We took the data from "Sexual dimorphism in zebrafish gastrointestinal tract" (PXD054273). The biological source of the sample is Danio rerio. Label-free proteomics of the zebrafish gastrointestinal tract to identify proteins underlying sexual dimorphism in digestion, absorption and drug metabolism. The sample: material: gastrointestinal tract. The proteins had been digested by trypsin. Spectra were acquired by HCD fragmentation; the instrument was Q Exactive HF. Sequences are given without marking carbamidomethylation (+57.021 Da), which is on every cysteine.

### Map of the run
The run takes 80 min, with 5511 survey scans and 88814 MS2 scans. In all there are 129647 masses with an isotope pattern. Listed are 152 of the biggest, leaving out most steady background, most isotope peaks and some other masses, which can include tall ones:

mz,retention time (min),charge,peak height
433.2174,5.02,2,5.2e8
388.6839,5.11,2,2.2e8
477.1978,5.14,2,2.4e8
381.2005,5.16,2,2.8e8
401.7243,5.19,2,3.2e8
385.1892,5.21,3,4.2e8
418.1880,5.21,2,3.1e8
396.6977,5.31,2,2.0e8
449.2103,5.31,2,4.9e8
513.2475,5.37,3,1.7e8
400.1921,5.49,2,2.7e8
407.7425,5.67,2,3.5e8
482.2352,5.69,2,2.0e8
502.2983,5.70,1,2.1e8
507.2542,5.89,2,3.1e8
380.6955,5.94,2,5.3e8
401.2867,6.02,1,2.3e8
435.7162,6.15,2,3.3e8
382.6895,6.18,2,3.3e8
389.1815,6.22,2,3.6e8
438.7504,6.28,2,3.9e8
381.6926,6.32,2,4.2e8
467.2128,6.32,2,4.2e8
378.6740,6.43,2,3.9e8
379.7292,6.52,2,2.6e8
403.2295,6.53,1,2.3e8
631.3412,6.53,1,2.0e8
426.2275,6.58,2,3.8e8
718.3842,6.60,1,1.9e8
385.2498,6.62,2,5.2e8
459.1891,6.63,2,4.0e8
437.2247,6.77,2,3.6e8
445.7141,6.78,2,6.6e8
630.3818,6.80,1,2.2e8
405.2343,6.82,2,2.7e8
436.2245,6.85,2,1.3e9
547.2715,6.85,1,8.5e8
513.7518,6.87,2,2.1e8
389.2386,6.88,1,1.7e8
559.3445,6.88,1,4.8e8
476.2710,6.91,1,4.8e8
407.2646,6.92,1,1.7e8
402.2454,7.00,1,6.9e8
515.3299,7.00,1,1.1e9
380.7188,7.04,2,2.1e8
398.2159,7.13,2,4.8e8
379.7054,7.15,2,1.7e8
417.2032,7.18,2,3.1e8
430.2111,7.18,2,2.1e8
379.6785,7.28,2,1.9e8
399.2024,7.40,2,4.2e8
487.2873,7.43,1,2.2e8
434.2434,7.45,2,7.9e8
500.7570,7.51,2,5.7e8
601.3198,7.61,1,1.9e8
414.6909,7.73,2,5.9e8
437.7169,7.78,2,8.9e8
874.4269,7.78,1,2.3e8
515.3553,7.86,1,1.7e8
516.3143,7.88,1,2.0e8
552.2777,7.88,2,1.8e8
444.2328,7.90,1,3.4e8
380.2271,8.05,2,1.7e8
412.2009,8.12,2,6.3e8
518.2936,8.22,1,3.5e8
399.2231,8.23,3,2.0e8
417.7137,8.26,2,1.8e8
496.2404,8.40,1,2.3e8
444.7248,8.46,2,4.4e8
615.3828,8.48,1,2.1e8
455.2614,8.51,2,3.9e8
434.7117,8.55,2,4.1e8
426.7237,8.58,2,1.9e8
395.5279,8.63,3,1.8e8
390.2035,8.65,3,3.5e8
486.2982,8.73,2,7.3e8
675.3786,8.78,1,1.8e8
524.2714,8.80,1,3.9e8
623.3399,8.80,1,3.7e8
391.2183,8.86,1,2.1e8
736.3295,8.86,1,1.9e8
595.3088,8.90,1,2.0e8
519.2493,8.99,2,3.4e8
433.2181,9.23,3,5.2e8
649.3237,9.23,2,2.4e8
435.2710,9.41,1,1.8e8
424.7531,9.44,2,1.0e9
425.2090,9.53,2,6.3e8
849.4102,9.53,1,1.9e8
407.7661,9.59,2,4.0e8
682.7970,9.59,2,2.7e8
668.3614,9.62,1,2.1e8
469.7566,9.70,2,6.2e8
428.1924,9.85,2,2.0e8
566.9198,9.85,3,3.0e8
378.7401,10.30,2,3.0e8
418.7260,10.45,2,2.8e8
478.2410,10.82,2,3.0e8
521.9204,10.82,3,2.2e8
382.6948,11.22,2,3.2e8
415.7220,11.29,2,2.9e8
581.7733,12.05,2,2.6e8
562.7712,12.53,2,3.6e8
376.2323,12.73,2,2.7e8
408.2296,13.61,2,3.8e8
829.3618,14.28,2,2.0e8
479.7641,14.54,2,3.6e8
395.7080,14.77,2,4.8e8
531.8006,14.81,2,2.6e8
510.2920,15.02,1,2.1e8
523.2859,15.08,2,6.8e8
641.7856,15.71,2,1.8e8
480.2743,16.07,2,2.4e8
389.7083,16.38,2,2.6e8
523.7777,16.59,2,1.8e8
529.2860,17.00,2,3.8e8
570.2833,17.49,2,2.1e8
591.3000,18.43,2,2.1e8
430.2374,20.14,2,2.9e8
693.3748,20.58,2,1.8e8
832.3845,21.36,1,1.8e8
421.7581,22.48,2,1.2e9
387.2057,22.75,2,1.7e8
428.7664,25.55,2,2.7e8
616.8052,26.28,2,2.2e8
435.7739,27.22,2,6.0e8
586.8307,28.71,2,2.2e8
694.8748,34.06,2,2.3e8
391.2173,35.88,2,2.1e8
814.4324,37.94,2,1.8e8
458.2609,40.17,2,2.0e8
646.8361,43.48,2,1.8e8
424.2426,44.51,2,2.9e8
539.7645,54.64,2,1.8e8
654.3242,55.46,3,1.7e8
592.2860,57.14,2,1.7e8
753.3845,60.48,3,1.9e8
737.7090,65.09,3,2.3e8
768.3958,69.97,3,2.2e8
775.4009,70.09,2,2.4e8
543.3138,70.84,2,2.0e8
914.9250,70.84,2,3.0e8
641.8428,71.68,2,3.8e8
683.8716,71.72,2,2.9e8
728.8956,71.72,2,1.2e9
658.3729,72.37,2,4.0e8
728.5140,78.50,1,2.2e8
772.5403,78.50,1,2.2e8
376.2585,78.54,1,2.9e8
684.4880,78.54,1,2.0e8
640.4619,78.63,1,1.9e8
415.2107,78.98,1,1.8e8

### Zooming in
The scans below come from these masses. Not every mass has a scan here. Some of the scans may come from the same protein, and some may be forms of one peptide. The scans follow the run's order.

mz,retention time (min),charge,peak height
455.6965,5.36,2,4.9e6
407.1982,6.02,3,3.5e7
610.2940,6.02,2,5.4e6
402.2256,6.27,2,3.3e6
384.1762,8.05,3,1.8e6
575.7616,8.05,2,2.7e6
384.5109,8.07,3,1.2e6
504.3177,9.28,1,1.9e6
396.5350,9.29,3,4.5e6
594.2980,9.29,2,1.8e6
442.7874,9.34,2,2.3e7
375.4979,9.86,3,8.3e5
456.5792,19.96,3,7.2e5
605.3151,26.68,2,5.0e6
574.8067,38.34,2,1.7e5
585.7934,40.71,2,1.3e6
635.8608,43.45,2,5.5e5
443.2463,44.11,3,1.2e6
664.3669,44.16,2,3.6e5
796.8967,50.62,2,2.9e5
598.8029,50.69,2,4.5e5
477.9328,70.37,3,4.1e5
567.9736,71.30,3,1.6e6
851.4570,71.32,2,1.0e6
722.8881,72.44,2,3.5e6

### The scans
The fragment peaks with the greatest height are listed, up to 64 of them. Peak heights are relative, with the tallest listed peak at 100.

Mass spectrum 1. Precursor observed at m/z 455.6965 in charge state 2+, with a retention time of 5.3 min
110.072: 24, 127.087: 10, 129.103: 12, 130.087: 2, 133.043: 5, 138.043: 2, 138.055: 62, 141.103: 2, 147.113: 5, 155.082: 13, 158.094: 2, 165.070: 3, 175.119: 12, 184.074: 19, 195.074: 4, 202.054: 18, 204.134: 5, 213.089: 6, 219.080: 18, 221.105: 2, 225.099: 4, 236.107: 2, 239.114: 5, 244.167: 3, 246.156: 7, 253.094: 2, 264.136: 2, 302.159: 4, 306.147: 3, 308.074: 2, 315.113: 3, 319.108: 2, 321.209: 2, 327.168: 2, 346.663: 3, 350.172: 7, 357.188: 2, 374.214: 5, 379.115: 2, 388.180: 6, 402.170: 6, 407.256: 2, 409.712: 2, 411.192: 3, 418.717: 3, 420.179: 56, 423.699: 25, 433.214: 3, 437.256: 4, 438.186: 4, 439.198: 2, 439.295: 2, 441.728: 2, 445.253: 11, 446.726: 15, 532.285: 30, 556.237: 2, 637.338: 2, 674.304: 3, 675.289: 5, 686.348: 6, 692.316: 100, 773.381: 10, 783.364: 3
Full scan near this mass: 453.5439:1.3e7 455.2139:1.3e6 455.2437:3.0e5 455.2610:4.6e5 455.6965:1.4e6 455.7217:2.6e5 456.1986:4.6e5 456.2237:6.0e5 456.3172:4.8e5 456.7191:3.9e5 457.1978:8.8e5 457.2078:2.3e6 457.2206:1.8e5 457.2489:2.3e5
Fragment matches: y1+ +R (175.119) | y2+ +A (246.156) | y3+ +Q (374.214) | y4+ +A (445.253) | y5+ +S (532.285) | y6+ +C (692.316) | y6++ (346.663) | y7++ +M(ox) (420.179) | b2+ +AM(ox) (219.080) | b3+ +C (379.115) | y1-NH3+ (158.094) | y3-NH3+ (357.188) | y6-H2O+ (674.304) | y6-NH3+ (675.289) | y7-CH4SO++ (388.180) | b2-CH4SO+ (155.082) | b3-CH4SO+ (315.113) | parent-CH4SO++ (423.699) | int M(ox)C (308.074) | int CSA (319.108) | imm(C(cam)) (133.043)
Peptide call: AM(ox)CSAQAR, 0.99
Protein: Protein leg1b (leg1b, Q4QRF7) (or a close relative)

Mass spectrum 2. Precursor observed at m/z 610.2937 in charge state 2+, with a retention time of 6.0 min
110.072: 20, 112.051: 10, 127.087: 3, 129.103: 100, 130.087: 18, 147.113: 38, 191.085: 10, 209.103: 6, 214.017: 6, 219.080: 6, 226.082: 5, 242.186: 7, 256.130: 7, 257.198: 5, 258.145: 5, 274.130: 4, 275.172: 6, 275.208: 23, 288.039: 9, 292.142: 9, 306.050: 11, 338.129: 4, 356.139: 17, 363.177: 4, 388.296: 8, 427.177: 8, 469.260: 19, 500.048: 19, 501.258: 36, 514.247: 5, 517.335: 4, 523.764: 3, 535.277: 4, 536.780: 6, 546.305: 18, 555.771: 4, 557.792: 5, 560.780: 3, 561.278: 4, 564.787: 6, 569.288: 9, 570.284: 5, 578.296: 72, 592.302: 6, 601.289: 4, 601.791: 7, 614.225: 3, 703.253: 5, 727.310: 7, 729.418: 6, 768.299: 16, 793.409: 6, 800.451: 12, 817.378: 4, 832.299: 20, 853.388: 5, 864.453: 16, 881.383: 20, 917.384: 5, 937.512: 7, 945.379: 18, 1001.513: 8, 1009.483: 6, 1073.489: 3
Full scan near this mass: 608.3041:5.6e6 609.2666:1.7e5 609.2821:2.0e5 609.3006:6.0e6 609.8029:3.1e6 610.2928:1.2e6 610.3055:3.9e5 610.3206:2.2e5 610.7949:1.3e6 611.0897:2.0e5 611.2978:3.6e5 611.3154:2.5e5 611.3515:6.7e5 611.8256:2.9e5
Fragment matches: y1+ +K (147.113) | y2+ +K (275.208) | y3+ +I (388.296) | y4+ +E (517.335) | y6+ +M(ox)E (793.409) | y7+ +A (864.453) | y8+ +H (1001.513) | y8++ (501.258) | y9++ +A (536.780) | b2+ +M(ox)A (219.080) | b3+ +H (356.139) | b4+ +A (427.177) | b6+ +M(ox)E (703.253) | b7+ +E (832.299) | b8+ +I (945.379) | b9+ +K (1073.489) | y1-H2O+ (129.103) | y1-NH3+ (130.087) | y2-H2O+ (257.198) | y6-CH4SO+ (729.418) | y7-CH4SO+ (800.451) | y8-CH4SO+ (937.512) | y8-CH4SO++ (469.260) | b3-CH4SO+ (292.142) | b3-H2O+ (338.129) | b4-CH4SO+ (363.177) | b7-CH4SO+ (768.299) | b8-CH4SO+ (881.383) | b9-CH4SO+ (1009.483) | a2+ (191.085) | a8+ (917.384) | parent-CH4SO++ (578.296) | parent-H2O++ (601.289) | parent-NH3++ (601.791) | imm(H) (110.072)
Peptide call: M(ox)AHAM(ox)EEIKK, 0.99
Protein: KH domain-containing, RNA-binding, signal transduction-associated protein 1 (khdrbs1b, Q6NW62)

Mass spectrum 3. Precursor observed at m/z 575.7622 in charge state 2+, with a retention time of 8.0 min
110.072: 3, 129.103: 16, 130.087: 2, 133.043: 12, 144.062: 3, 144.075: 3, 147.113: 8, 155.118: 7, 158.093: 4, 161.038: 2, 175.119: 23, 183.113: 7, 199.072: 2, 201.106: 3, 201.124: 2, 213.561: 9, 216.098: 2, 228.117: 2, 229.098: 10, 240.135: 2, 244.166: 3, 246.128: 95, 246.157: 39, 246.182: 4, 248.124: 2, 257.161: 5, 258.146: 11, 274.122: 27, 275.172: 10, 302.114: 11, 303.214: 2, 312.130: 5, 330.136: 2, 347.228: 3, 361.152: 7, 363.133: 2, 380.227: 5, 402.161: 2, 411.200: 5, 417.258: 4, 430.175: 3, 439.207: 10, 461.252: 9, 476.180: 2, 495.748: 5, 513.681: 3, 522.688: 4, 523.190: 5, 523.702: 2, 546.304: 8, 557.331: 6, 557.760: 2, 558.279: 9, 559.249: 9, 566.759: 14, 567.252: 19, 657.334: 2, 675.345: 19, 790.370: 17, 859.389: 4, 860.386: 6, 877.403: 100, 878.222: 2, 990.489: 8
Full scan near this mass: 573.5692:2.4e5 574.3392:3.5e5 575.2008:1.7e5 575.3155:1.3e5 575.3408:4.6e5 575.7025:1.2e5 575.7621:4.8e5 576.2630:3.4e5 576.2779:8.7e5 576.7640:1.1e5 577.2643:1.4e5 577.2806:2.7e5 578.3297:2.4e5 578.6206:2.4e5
Fragment matches: y1+ +R (175.119) | y2+ +K (303.214) | y3+ +N (417.258) | y4+ +E (546.304) | y5+ +E (675.345) | y6+ +D (790.370) | y7+ +S (877.403) | y7++ (439.207) | y8+ +L (990.489) | y8++ (495.748) | b2+ +CL (274.122) | b3+ +S (361.152) | b4+ +D (476.180) | y1-NH3+ (158.093) | y5-H2O+ (657.334) | y7-H2O+ (859.389) | y7-NH3+ (860.386) | a1+ (133.043) | a2+ (246.128) | parent-H2O++ (566.759) | parent-NH3++ (567.252) | int LS-H2O (183.113) | int LS (201.124)
Peptide call: CLSDEENKR, 0.99
Protein: 6-pyruvoyl tetrahydrobiopterin synthase (pts, A5PKS5)

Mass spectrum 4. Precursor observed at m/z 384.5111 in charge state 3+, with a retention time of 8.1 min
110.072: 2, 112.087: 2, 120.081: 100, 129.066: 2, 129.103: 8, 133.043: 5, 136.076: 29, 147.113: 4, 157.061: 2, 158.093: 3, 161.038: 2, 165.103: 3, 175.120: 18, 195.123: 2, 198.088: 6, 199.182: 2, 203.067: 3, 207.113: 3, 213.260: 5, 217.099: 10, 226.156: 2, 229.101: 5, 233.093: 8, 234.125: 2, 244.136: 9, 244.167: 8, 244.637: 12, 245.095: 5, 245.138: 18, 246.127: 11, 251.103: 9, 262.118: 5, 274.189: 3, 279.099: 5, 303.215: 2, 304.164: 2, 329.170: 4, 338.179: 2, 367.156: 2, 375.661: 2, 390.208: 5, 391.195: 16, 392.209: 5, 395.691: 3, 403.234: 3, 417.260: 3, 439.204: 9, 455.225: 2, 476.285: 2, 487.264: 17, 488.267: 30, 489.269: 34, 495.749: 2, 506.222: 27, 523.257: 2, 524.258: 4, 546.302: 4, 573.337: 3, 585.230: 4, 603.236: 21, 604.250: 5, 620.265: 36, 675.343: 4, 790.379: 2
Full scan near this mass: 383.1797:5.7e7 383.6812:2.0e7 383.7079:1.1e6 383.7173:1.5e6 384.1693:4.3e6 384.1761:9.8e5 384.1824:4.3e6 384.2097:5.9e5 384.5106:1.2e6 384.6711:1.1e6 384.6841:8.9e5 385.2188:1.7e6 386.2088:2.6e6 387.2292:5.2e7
Fragment matches: y1+ +R (175.120) | y2+ +K (303.215) | y3+ +N (417.260) | y4+ +E (546.302) | y5+ +E (675.343) | y5++ (338.179) | y6+ +D (790.379) | y6++ (395.691) | y7++ +S (439.204) | y8++ +L (495.749) | y1-NH3+ (158.093) | y5-H2O++ (329.170) | a1+ (133.043) | a2+ (246.127) | imm(R-NH3) (112.087)
Peptide call: CLSDEENKR at M+1, 0.90
Protein: 6-pyruvoyl tetrahydrobiopterin synthase (pts, A5PKS5)

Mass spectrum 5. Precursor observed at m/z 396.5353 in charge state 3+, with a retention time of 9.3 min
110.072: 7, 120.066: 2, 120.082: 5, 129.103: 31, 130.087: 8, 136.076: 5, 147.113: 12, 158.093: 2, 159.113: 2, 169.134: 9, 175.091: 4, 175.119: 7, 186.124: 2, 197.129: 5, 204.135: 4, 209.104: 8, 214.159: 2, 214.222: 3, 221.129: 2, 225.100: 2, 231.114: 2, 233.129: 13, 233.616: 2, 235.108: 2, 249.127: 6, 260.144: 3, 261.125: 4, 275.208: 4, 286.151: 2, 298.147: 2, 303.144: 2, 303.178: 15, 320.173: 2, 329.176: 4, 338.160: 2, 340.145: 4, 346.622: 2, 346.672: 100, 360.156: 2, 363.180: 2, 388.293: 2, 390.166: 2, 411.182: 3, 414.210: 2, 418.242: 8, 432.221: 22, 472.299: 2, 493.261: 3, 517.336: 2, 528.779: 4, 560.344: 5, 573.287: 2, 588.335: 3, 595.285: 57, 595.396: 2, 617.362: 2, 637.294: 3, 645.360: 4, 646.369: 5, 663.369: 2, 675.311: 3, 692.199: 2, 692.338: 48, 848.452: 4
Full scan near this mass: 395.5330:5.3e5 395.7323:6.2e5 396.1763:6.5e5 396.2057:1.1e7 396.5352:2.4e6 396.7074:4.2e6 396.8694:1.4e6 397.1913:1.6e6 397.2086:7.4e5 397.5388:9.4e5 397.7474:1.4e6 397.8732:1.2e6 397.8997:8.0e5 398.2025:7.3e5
Against scan 2, this peptide measures about 31.99 Da lighter. Shared peaks include scan 2's y1+, y2+, y3+ and y4+.
Fragment matches: y1+ +K (147.113) | y2+ +K (275.208) | y3+ +I (388.293) | y4+ +E (517.336) | y7+ +AME (848.452) | y8++ +H (493.261) | y8+++ (329.176) | y9++ +A (528.779) | b3+ +MAH (340.145) | b4+ +A (411.182) | y1-H2O+ (129.103) | y1-NH3+ (130.087) | a2+ (175.091) | imm(H) (110.072)
Peptide call: MAHAMEEIKK, 0.90
Protein: KH domain-containing, RNA-binding, signal transduction-associated protein 1 (khdrbs1b, Q6NW62)

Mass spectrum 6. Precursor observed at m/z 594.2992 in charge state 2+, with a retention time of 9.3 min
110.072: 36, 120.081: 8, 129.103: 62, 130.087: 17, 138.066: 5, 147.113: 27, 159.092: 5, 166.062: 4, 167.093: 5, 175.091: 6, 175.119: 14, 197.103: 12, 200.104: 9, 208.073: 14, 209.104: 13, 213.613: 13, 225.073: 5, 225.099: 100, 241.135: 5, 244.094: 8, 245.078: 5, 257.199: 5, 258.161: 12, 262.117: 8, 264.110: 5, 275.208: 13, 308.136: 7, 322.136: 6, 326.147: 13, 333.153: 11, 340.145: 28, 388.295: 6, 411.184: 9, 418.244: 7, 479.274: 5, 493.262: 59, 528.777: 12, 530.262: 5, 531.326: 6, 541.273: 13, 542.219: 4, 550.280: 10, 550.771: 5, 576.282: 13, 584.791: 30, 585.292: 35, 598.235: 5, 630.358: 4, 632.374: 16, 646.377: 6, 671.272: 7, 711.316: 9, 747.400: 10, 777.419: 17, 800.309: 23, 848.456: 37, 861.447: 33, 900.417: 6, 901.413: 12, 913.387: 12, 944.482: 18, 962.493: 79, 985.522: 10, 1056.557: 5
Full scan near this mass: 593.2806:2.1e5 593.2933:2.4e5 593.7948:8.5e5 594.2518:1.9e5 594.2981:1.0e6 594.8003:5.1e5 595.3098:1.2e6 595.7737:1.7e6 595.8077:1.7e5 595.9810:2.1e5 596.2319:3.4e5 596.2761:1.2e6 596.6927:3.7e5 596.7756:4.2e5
Same neutral mass as scan 5, in a different charge state and at about the same time. Recurring here: that scan's b3+, b4+, y1+, y2+, y3+, y7+, y8++ and y9++.
Fragment matches: y1+ +K (147.113) | y2+ +K (275.208) | y3+ +I (388.295) | y5+ +EE (646.377) | y6+ +M (777.419) | y7+ +A (848.456) | y8+ +H (985.522) | y8++ (493.262) | y9+ +A (1056.557) | y9++ (528.777) | b3+ +MAH (340.145) | b4+ +A (411.184) | b5+ +M (542.219) | b6+ +E (671.272) | b7+ +E (800.309) | b8+ +I (913.387) | y1-H2O+ (129.103) | y1-NH3+ (130.087) | y2-H2O+ (257.199) | b3-H2O+ (322.136) | a2+ (175.091) | parent-H2O++ (585.292) | imm(H) (110.072)
Peptide call: MAHAMEEIKK, 0.99
Protein: KH domain-containing, RNA-binding, signal transduction-associated protein 1 (khdrbs1b, Q6NW62)

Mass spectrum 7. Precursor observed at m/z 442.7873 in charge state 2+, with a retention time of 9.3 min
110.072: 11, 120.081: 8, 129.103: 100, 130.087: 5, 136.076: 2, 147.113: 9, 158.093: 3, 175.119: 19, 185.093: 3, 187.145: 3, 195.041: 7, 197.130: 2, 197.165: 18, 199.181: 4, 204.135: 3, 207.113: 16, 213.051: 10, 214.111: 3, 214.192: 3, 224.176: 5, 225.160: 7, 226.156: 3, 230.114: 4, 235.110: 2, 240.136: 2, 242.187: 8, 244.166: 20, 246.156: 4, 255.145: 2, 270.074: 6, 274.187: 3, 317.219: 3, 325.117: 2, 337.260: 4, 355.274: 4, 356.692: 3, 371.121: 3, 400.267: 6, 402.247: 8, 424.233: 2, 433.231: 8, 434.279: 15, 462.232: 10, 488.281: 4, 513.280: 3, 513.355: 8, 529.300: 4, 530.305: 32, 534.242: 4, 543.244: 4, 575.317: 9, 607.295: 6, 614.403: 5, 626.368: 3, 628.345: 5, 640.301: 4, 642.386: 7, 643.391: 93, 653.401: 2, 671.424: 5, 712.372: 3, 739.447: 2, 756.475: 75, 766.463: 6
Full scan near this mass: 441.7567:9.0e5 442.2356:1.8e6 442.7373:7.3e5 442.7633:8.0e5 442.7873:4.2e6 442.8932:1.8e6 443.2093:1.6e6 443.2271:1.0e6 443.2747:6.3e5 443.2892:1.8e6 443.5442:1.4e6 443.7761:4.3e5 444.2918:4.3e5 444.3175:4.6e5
Fragment matches: y1+ +R (175.119) | y3+ +NL (402.247) | y4+ +Q (530.305) | y5+ +I (643.391) | y6+ +I (756.475) | b2+ +KI (242.187) | b3+ +I (355.274) | y1-NH3+ (158.093) | y4-NH3+ (513.280) | y5-NH3+ (626.368) | y6-NH3+ (739.447) | b2-H2O+ (224.176) | b2-NH3+ (225.160) | b3-H2O+ (337.260) | a2+ (214.192) | parent-NH3++ (434.279)
Peptide call: KIIQNLR, 0.90
Protein: Uncharacterized protein isoform X1 (LOC110439318, A0AC58J3Y8)

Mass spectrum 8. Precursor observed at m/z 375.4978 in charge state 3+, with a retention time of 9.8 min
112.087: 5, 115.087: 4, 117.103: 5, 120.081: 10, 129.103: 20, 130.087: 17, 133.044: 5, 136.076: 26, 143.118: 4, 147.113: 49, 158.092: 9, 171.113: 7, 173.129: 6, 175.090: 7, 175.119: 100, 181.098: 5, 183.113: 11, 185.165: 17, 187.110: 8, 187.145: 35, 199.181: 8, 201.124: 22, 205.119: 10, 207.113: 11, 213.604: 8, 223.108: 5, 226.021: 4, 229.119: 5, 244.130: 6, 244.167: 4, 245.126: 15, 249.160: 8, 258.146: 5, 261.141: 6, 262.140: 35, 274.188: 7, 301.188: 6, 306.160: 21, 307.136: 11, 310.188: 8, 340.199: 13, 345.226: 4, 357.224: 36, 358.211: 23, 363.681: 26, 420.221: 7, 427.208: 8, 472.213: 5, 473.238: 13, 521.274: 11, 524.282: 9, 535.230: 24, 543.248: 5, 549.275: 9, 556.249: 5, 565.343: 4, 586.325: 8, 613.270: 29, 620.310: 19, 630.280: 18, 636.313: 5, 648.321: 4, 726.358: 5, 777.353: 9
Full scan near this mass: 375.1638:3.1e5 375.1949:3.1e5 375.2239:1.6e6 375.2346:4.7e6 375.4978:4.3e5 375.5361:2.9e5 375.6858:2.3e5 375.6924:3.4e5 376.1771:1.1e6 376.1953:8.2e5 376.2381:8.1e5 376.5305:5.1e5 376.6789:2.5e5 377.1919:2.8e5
Fragment matches: y1+ +R (175.119) | y3+ +CH (472.213) | y4+ +A (543.248) | y5+ +S (630.280) | y6+ +F (777.353) | y1-NH3+ (158.092) | imm(R-NH3) (112.087) | imm(F) (120.081) | imm(C(cam)) (133.044)
Peptide call: VCSFSACHR at M+1, 0.85
Protein: 6-pyruvoyl tetrahydrobiopterin synthase (pts, A5PKS5)

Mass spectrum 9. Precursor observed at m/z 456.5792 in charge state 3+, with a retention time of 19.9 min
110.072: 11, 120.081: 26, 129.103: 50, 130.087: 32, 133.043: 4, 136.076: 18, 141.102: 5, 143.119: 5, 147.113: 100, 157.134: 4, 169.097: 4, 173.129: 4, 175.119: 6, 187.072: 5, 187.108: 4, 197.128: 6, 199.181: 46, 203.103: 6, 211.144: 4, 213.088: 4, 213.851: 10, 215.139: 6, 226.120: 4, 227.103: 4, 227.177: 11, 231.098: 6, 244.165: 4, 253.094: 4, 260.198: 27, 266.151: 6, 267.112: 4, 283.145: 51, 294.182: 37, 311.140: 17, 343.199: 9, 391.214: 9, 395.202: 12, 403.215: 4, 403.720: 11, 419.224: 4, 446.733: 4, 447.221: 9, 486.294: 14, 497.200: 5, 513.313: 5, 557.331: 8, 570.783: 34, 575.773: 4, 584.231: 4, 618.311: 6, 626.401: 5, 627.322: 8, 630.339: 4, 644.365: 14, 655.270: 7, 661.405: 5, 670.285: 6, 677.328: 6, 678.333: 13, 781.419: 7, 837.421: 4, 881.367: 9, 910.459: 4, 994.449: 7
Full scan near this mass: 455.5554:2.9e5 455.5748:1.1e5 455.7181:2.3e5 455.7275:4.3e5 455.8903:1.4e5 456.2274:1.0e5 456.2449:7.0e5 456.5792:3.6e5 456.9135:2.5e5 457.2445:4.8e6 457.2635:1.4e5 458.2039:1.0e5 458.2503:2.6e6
Fragment matches: y1+ +K (147.113) | y2+ +I (260.198) | y4+ +PE (486.294) | y5+ +A (557.331) | y6+ +S (644.365) | y7+ +H (781.419) | y7++ (391.214) | y8+ +E (910.459) | y10++ +TE (570.783) | y11++ +L (627.322) | b2+ +LL (227.177) | y1-H2O+ (129.103) | y1-NH3+ (130.087) | y8-H2O++ (446.733) | y8-NH3++ (447.221) | a2+ (199.181) | int AP-CO (141.102) | int AP (169.097) | int LT-H2O (197.128) | int TE-CO (203.103) | int TE-H2O (213.088) | int LT (215.139) | int PE (227.103) | int TE (231.098) | int EH (267.112) | int TEEH (497.200) | imm(H) (110.072)
Peptide call: LLTEEHSAPEIK at M+1, 0.99
Protein: Rap1 GTPase-GDP dissociation stimulator 1 isoform X1 (rap1gds1, A0AC58G1P4)

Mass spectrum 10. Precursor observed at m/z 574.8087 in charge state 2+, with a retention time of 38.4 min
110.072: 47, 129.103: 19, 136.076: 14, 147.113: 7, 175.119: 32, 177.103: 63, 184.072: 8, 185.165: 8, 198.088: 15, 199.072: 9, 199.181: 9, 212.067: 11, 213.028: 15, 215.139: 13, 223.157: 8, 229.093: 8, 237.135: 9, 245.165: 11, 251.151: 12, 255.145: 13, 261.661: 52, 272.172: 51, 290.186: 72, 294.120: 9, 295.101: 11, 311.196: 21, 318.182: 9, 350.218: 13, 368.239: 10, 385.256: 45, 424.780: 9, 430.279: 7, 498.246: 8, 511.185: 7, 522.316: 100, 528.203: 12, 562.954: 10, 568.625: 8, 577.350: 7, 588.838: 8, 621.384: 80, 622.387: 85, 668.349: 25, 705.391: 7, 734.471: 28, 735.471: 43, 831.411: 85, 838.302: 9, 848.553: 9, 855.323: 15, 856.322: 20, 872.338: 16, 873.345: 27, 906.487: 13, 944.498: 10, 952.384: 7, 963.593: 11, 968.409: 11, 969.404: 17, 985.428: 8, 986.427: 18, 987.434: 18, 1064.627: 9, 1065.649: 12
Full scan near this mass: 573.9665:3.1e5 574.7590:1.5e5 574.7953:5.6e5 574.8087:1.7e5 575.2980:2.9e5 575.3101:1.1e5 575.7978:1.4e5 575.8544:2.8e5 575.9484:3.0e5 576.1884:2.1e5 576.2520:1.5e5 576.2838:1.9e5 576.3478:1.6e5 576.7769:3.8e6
Fragment matches: y1+ +R (175.119) | y4+ +GVV (430.279) | y5+ +F (577.350) | y6+ +Q (705.391) | y9+ +GSG (906.487) | a2+ (215.139)
Peptide call: ELGSGQFGVVR, 0.90
Protein: Tyrosine-protein kinase (tec, A0A8M1NFV1)

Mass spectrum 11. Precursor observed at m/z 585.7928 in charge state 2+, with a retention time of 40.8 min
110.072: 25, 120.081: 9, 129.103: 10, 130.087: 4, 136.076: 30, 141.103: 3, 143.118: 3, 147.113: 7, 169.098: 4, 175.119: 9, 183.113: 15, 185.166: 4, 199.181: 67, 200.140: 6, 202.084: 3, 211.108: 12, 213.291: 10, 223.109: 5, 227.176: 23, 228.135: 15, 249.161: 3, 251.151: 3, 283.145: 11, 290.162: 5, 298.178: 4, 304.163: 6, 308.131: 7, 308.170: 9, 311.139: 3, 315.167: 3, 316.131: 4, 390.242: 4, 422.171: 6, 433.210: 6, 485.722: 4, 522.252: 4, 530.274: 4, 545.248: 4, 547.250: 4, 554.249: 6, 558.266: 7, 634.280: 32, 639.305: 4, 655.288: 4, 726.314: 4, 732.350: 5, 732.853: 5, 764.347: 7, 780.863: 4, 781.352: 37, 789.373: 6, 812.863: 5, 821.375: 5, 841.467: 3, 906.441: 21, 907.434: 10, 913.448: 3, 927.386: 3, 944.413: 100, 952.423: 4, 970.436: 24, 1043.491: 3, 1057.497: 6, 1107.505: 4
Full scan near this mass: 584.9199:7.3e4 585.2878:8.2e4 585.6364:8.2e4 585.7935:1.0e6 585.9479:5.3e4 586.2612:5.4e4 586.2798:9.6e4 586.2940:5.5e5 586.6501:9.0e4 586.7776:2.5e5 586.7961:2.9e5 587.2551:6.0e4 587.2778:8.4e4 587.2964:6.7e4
Fragment matches: y1+ +R (175.119) | y2+ +E (304.163) | y3+ +E (433.210) | y4+ +N (547.250) | y5+ +S (634.280) | y6+ +F (781.352) | y7+ +Y (944.413) | y8+ +I (1057.497) | b2+ +LI (227.176) | b3+ +Y (390.242) | y7-NH3+ (927.386) | a2+ (199.181) | int SN (202.084) | int YF-CO (283.145) | int YF (311.139) | imm(F) (120.081) | imm(Y) (136.076)
Peptide call: LIYFSNEER, 0.99
Protein: Translocating chain-associated membrane protein (tram1, Q6P4U7)

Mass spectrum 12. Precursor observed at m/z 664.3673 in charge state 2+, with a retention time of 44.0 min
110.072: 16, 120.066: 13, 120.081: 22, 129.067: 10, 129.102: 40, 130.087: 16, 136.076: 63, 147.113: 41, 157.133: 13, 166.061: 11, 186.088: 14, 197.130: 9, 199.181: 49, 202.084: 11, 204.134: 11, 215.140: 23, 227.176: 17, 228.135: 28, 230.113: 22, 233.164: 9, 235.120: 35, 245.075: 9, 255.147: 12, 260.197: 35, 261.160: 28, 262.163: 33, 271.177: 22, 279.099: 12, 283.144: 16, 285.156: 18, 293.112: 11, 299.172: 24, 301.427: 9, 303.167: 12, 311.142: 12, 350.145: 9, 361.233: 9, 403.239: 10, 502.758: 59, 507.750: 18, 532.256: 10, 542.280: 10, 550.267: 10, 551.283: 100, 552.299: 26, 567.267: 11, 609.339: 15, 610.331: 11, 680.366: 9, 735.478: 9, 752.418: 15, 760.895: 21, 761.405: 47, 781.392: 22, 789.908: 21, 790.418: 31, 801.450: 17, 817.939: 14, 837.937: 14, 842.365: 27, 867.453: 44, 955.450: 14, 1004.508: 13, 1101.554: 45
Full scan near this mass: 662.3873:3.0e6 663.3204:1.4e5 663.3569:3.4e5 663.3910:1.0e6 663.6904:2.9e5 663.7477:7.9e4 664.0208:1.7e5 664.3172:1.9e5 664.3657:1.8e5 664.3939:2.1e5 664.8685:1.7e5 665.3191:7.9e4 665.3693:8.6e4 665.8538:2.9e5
Fragment matches: y1+ +K (147.113) | y2+ +I (260.197) | y4+ +YE (552.299) | y6+ +SL (752.418) | y7+ +D (867.453) | y8+ +H (1004.508) | y8++ (502.758) | y9+ +P (1101.554) | y9++ (551.283) | b2+ +LL (227.176) | y1-H2O+ (129.102) | y1-NH3+ (130.087) | y9-H2O++ (542.280) | a2+ (199.181) | int PHD (350.145) | int PHDSL (550.267) | imm(H) (110.072) | imm(Y) (136.076)
Peptide call: LLPHDSLYEIK, 0.99
Protein: 6-pyruvoyl tetrahydrobiopterin synthase (pts, A5PKS5)

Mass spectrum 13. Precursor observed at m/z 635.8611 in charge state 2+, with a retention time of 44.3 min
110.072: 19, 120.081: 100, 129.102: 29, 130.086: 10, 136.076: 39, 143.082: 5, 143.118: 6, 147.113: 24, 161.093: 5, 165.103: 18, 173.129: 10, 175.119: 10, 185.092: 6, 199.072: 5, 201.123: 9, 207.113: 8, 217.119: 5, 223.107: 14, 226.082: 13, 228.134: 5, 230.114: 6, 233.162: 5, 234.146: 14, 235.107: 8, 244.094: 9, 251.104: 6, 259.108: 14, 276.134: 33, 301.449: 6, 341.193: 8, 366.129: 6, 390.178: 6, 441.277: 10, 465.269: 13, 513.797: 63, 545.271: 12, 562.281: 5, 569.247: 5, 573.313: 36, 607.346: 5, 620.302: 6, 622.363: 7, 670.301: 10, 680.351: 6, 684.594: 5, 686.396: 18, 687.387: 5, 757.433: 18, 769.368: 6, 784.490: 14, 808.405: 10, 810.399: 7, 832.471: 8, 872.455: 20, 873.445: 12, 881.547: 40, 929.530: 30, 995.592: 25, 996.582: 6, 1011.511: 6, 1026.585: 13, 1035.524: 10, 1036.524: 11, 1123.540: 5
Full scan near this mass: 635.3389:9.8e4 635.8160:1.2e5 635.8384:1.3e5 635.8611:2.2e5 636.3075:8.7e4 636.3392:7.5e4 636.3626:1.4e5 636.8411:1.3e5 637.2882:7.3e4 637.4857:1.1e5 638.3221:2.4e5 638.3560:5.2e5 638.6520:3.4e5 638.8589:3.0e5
Fragment matches: y1+ +K (147.113) | y7+ (784.490) | y8+ +P (881.547) | y8++ (441.277) | y9+ +N (995.592) | b2+ +FQ (276.134) | b3+ +N (390.178) | y1-H2O+ (129.102) | y1-NH3+ (130.086) | b2-NH3+ (259.108) | imm(F) (120.081)
Peptide call: FQNPPQSLVLK, 0.99
Protein: Laminin subunit alpha-5 isoform X1 (lama5, A0AC58IIP2)
Further peaks fit a co-eluting peptide: FSYDAIGQNVR, charge 2, m/z 635.32; its peaks: y1+ (175.119) | b2+ (235.107) | y5+ (573.313) | y6+ (686.396) | y7+ (757.433) | y8+ (872.455) | y9+ (1035.524)

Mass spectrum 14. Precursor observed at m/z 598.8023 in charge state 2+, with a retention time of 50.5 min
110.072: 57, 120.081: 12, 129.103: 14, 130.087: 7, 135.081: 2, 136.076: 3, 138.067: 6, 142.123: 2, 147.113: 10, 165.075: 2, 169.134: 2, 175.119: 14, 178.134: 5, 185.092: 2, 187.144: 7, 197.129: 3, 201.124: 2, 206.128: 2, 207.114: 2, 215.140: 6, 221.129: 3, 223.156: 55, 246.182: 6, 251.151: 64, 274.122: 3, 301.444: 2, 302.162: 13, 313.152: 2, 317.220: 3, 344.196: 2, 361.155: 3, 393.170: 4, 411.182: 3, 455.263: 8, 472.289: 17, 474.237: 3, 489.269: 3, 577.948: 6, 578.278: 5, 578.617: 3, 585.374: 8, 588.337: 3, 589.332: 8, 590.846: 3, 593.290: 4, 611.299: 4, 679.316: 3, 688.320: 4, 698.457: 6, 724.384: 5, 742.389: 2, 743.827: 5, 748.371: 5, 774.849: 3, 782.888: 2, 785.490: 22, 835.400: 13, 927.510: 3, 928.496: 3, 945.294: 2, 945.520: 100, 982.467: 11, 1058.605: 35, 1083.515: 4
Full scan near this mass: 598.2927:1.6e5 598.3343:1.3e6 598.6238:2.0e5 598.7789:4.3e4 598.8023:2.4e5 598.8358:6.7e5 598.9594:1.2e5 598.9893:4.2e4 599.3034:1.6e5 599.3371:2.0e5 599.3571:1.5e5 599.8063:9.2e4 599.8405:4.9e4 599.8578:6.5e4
Fragment matches: y1+ +K (147.113) | y3+ +GL (317.220) | y5+ +GD (489.269) | y6+ +V (588.337) | y7+ +C (748.371) | y8+ +S (835.400) | y9+ +F (982.467) | y10+ +T (1083.515) | b2+ +LT (215.140) | y1-H2O+ (129.103) | y1-NH3+ (130.087) | b2-H2O+ (197.129) | b3-H2O+ (344.196) | a2+ (187.144) | imm(F) (120.081)
Peptide call: LTFSCVGDGLK, 0.90
Protein: Complement factor H like 4 precursor (cfhl4, E2FHP8)
Further peaks fit a co-eluting peptide: HLCSLLPSIR, charge 2, m/z 598.33; its peaks: y1+ (175.119) | b2+ (251.151) | b3+ (411.182) | y4+ (472.289) | y5+ (585.374) | b5+ (611.299) | y6+ (698.457) | b6+ (724.384) | y7+ (785.490) | y8+ (945.520) | y9+ (1058.605)

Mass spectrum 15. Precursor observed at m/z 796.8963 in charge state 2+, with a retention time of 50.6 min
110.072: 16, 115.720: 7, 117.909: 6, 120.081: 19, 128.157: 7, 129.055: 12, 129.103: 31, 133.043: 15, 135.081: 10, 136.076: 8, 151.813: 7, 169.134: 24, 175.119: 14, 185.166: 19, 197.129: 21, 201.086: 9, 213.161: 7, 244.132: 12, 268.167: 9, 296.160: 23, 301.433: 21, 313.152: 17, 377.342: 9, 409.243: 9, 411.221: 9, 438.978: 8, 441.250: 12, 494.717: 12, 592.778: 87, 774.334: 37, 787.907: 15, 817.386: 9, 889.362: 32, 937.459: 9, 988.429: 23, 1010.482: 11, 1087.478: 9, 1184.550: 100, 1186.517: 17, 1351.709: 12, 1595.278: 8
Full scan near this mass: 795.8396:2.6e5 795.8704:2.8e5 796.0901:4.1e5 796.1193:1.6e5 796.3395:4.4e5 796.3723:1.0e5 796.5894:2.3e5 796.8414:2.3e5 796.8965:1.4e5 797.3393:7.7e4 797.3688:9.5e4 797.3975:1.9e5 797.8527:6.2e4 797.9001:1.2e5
Fragment matches: y1+ +R (175.119) | y6+ (774.334) | y7+ +D (889.362) | y8+ +V (988.429) | y8++ (494.717) | y10+ +PV (1184.550) | y10++ (592.778) | b3+ +(pyro)-QAL (296.160) | b4+ +L (409.243) | a3+ (268.167) | int PV-CO (169.134) | int PV (197.129) | int PVVD (411.221) | imm(H) (110.072) | imm(C(cam)) (133.043)
Peptide call: (pyro)-QALLPVVDHNTCSR, 0.99
Protein: pancreatic elastase (cela1.4, Q4QRH5)

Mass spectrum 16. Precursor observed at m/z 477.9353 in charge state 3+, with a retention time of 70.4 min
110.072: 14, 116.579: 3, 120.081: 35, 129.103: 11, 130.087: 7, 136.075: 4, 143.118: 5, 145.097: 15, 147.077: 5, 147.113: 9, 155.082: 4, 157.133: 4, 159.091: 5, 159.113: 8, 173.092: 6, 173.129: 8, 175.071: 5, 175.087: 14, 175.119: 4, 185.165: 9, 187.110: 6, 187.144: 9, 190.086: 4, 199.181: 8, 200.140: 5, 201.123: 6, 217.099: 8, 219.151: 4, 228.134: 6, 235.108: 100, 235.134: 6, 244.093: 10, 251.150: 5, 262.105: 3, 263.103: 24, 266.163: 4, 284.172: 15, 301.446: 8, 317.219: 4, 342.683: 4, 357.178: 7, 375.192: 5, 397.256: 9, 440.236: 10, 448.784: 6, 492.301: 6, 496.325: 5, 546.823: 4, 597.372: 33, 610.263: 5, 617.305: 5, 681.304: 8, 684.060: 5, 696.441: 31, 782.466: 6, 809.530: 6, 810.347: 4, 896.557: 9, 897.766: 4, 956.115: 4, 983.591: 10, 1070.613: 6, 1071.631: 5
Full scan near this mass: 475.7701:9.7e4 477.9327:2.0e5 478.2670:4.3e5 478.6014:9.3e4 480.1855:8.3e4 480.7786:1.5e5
Fragment matches: y1+ +K (147.113) | y2+ +H (284.172) | y3+ +L (397.256) | y4+ +V (496.325) | y5+ +T (597.372) | y6+ +V (696.441) | y7+ +L (809.530) | y8+ +S (896.557) | y8++ (448.784) | y9+ +S (983.591) | y9++ (492.301) | y10+ +S (1070.613) | b2+ +DF (263.103) | y1-H2O+ (129.103) | y1-NH3+ (130.087) | y2-H2O+ (266.163) | a2+ (235.108) | int SS-CO (147.077) | int VS-CO (159.113) | int SL-CO (173.129) | int SS (175.071) | int VS (187.110) | int SL (201.123) | int SSS-H2O (244.093) | int LH (251.150) | int SSS (262.105) | imm(H) (110.072) | imm(F) (120.081)
Peptide call: DFVSSSLVTVLHK, 0.99
Protein: Rap1 GTPase-GDP dissociation stimulator 1 isoform X1 (rap1gds1, A0AC58G1P4)

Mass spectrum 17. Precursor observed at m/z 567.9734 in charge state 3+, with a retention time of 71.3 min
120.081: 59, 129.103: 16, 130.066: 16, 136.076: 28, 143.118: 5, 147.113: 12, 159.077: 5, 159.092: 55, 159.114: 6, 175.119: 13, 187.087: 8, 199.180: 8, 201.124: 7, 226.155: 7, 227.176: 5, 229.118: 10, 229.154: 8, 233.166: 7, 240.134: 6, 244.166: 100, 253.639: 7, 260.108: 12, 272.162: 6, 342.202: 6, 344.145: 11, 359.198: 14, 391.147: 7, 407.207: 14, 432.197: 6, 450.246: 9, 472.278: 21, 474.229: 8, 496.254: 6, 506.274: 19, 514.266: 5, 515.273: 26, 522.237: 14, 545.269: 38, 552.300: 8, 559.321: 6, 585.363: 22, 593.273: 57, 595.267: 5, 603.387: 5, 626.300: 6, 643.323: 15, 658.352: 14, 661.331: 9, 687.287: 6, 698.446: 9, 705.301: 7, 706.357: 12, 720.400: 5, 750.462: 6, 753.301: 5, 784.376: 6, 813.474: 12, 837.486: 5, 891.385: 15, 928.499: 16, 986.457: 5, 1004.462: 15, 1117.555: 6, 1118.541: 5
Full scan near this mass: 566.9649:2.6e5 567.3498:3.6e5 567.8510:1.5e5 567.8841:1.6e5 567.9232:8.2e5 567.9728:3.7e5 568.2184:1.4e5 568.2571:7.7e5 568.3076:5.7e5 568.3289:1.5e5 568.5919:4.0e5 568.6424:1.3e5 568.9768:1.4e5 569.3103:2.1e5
Fragment matches: y1+ +K (147.113) | y2+ +P (244.166) | y4+ +LD (472.278) | y5+ +I (585.363) | y6+ +L (698.446) | y7+ +D (813.474) | y8+ +D (928.499) | b5+ (514.266) | b6+ +F (661.331) | b9+ +LDD (1004.462) | b10+ +L (1117.555) | y1-H2O+ (129.103) | y2-H2O+ (226.155) | b2-H2O+ (240.134) | b5-H2O+ (496.254) | b6-H2O+ (643.323) | b9-H2O+ (986.457) | int DLI (342.202) | int LDD (344.145) | imm(F) (120.081)
Peptide call: EKGQAFLDDLILDPK, 0.99
Protein: Protein leg1b (leg1b, Q4QRF7)

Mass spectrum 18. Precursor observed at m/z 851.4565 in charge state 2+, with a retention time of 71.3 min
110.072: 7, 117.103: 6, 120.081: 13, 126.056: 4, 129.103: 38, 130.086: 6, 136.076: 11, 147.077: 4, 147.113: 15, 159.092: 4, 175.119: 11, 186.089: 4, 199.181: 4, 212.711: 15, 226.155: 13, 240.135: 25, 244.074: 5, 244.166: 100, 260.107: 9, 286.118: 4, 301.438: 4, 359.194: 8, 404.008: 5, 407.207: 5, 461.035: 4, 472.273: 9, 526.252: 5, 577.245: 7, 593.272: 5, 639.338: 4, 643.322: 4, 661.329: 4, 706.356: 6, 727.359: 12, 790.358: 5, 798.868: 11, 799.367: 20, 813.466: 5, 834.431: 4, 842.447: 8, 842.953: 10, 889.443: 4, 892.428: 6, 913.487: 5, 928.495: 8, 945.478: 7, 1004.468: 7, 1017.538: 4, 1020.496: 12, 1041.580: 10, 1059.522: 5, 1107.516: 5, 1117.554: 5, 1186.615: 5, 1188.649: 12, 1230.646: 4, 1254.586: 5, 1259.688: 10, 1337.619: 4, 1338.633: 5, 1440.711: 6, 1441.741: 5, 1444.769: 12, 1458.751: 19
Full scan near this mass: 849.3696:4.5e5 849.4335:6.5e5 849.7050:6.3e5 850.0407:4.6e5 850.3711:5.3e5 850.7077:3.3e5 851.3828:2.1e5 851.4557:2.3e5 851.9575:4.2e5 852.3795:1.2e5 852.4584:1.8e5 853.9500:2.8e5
The same neutral mass as scan 17, in a different charge state and at about the same time. Recurring here: that scan's b6+, b9+, b10+, y1+, y2+, y4+, y7+ and y8+.
Fragment matches: y1+ +K (147.113) | y2+ +P (244.166) | y3+ +D (359.194) | y4+ +L (472.273) | y7+ +DLI (813.466) | y8+ +D (928.495) | y9+ +L (1041.580) | y10+ +F (1188.649) | y11+ +A (1259.688) | y13+ +GQ (1444.769) | b6+ (661.329) | b8+ +LD (889.443) | b9+ +D (1004.468) | b10+ +L (1117.554) | b11+ +I (1230.646) | b13+ +LD (1458.751) | y1-H2O+ (129.103) | y1-NH3+ (130.086) | y2-H2O+ (226.155) | b2-H2O+ (240.135) | b6-H2O+ (643.322) | b13-NH3+ (1441.741) | parent-H2O++ (842.447) | parent-NH3++ (842.953) | int GQ (186.089) | imm(F) (120.081)
Peptide call: EKGQAFLDDLILDPK, 0.99
Protein: Protein leg1b (leg1b, Q4QRF7)

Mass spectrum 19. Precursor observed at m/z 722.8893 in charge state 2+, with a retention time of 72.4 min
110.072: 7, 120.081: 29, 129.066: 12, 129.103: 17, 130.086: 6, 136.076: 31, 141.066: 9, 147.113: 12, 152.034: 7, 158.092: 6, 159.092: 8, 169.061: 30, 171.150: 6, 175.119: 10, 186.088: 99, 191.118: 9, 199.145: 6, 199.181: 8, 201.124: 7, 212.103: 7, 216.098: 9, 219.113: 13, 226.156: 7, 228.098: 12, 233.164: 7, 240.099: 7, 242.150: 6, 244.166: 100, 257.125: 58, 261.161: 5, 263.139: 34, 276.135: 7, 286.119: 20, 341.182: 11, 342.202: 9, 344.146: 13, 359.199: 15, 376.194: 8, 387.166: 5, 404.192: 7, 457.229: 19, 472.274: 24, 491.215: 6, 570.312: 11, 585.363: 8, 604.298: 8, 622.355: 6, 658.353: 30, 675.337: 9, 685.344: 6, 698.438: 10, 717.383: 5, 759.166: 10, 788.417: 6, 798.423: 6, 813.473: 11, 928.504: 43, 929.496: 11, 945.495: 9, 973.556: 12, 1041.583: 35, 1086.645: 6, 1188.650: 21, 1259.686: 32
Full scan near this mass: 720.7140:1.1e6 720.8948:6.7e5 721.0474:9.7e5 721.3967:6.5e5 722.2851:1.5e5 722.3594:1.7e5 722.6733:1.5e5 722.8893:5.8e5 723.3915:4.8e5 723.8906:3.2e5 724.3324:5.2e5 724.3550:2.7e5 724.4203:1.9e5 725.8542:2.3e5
Relative to scan 17, this peptide measures about 257.13 Da lighter. Recurring here: scan 17's y1+, y2+, y4+, y5+, y6+, y7+ and y8+. Moved by the same mass: that scan's b5+ to 257.125 (b3+ here), b6+ to 404.192 (b4+ here).
Fragment matches: y1+ +K (147.113) | y2+ +P (244.166) | y3+ +D (359.199) | y4+ +L (472.274) | y5+ +I (585.363) | y6+ +L (698.438) | y7+ +D (813.473) | y8+ +D (928.504) | y9+ +L (1041.583) | y10+ +F (1188.650) | y11+ +A (1259.686) | b2+ +GQ (186.088) | b3+ +A (257.125) | b4+ +F (404.192) | y1-H2O+ (129.103) | y1-NH3+ (130.086) | y2-H2O+ (226.156) | y3-H2O+ (341.182) | b2-NH3+ (169.061) | b3-NH3+ (240.099) | b4-NH3+ (387.166) | a2+ (158.092) | int AF-CO (191.118) | int AF (219.113) | int FL-CO (233.164) | int FL (261.161) | int DLI (342.202) | int LDD (344.146) | int LDDL (457.229) | int FLDD (491.215) | imm(F) (120.081)
Peptide call: GQAFLDDLILDPK, 0.99
Protein: Protein leg1b (leg1b, Q4QRF7)

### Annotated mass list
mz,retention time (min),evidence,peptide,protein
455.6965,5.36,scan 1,AM(ox)CSAQAR,leg1b (or a close relative)
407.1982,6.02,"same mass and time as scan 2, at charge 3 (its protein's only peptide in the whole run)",M(ox)AHAM(ox)EEIKK,khdrbs1b (rests on one peptide)
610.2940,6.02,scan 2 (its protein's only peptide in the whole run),M(ox)AHAM(ox)EEIKK,khdrbs1b (rests on one peptide)
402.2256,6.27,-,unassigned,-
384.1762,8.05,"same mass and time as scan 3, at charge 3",CLSDEENKR,pts
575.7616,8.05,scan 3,CLSDEENKR,pts
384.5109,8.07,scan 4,CLSDEENKR at M+1,pts
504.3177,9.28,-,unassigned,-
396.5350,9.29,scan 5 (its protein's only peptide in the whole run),MAHAMEEIKK,khdrbs1b (rests on one peptide)
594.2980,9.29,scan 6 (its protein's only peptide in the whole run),MAHAMEEIKK,khdrbs1b (rests on one peptide)
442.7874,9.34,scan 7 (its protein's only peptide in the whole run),KIIQNLR,Uncharacterized protein isoform X1 (A0AC58J3Y8) (rests on one peptide)
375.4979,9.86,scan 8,VCSFSACHR at M+1,pts
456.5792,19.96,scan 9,LLTEEHSAPEIK at M+1,rap1gds1
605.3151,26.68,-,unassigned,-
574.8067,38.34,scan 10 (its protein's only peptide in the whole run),ELGSGQFGVVR,tec (rests on one peptide)
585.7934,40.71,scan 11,LIYFSNEER,tram1
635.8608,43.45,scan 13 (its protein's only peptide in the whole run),FQNPPQSLVLK,lama5 (rests on one peptide)
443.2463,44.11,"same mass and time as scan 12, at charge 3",LLPHDSLYEIK,pts
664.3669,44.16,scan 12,LLPHDSLYEIK,pts
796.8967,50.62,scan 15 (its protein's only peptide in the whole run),(pyro)-QALLPVVDHNTCSR,cela1.4 (rests on one peptide)
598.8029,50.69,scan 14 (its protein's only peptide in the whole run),LTFSCVGDGLK,cfhl4 (rests on one peptide)
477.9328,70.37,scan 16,DFVSSSLVTVLHK,rap1gds1
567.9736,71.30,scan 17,EKGQAFLDDLILDPK,leg1b
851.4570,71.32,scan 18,EKGQAFLDDLILDPK,leg1b
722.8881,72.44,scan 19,GQAFLDDLILDPK,leg1b

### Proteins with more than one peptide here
- Scans 1, 17, 18 and 19: 3 peptides of Protein leg1b (leg1b, Q4QRF7). These scans cover residues 325-347 of its 364 residues. 1 of the peptides could also come from a close relative.
- Scans 3, 4, 8 and 12: 3 peptides of 6-pyruvoyl tetrahydrobiopterin synthase (pts, A5PKS5). These scans cover residues 11-19, 24-32 and 115-125 of its 139 residues.
- Scans 9 and 16: 2 peptides of Rap1 GTPase-GDP dissociation stimulator 1 isoform X1 (rap1gds1, A0AC58G1P4). These scans cover residues 528-552 of its 607 residues.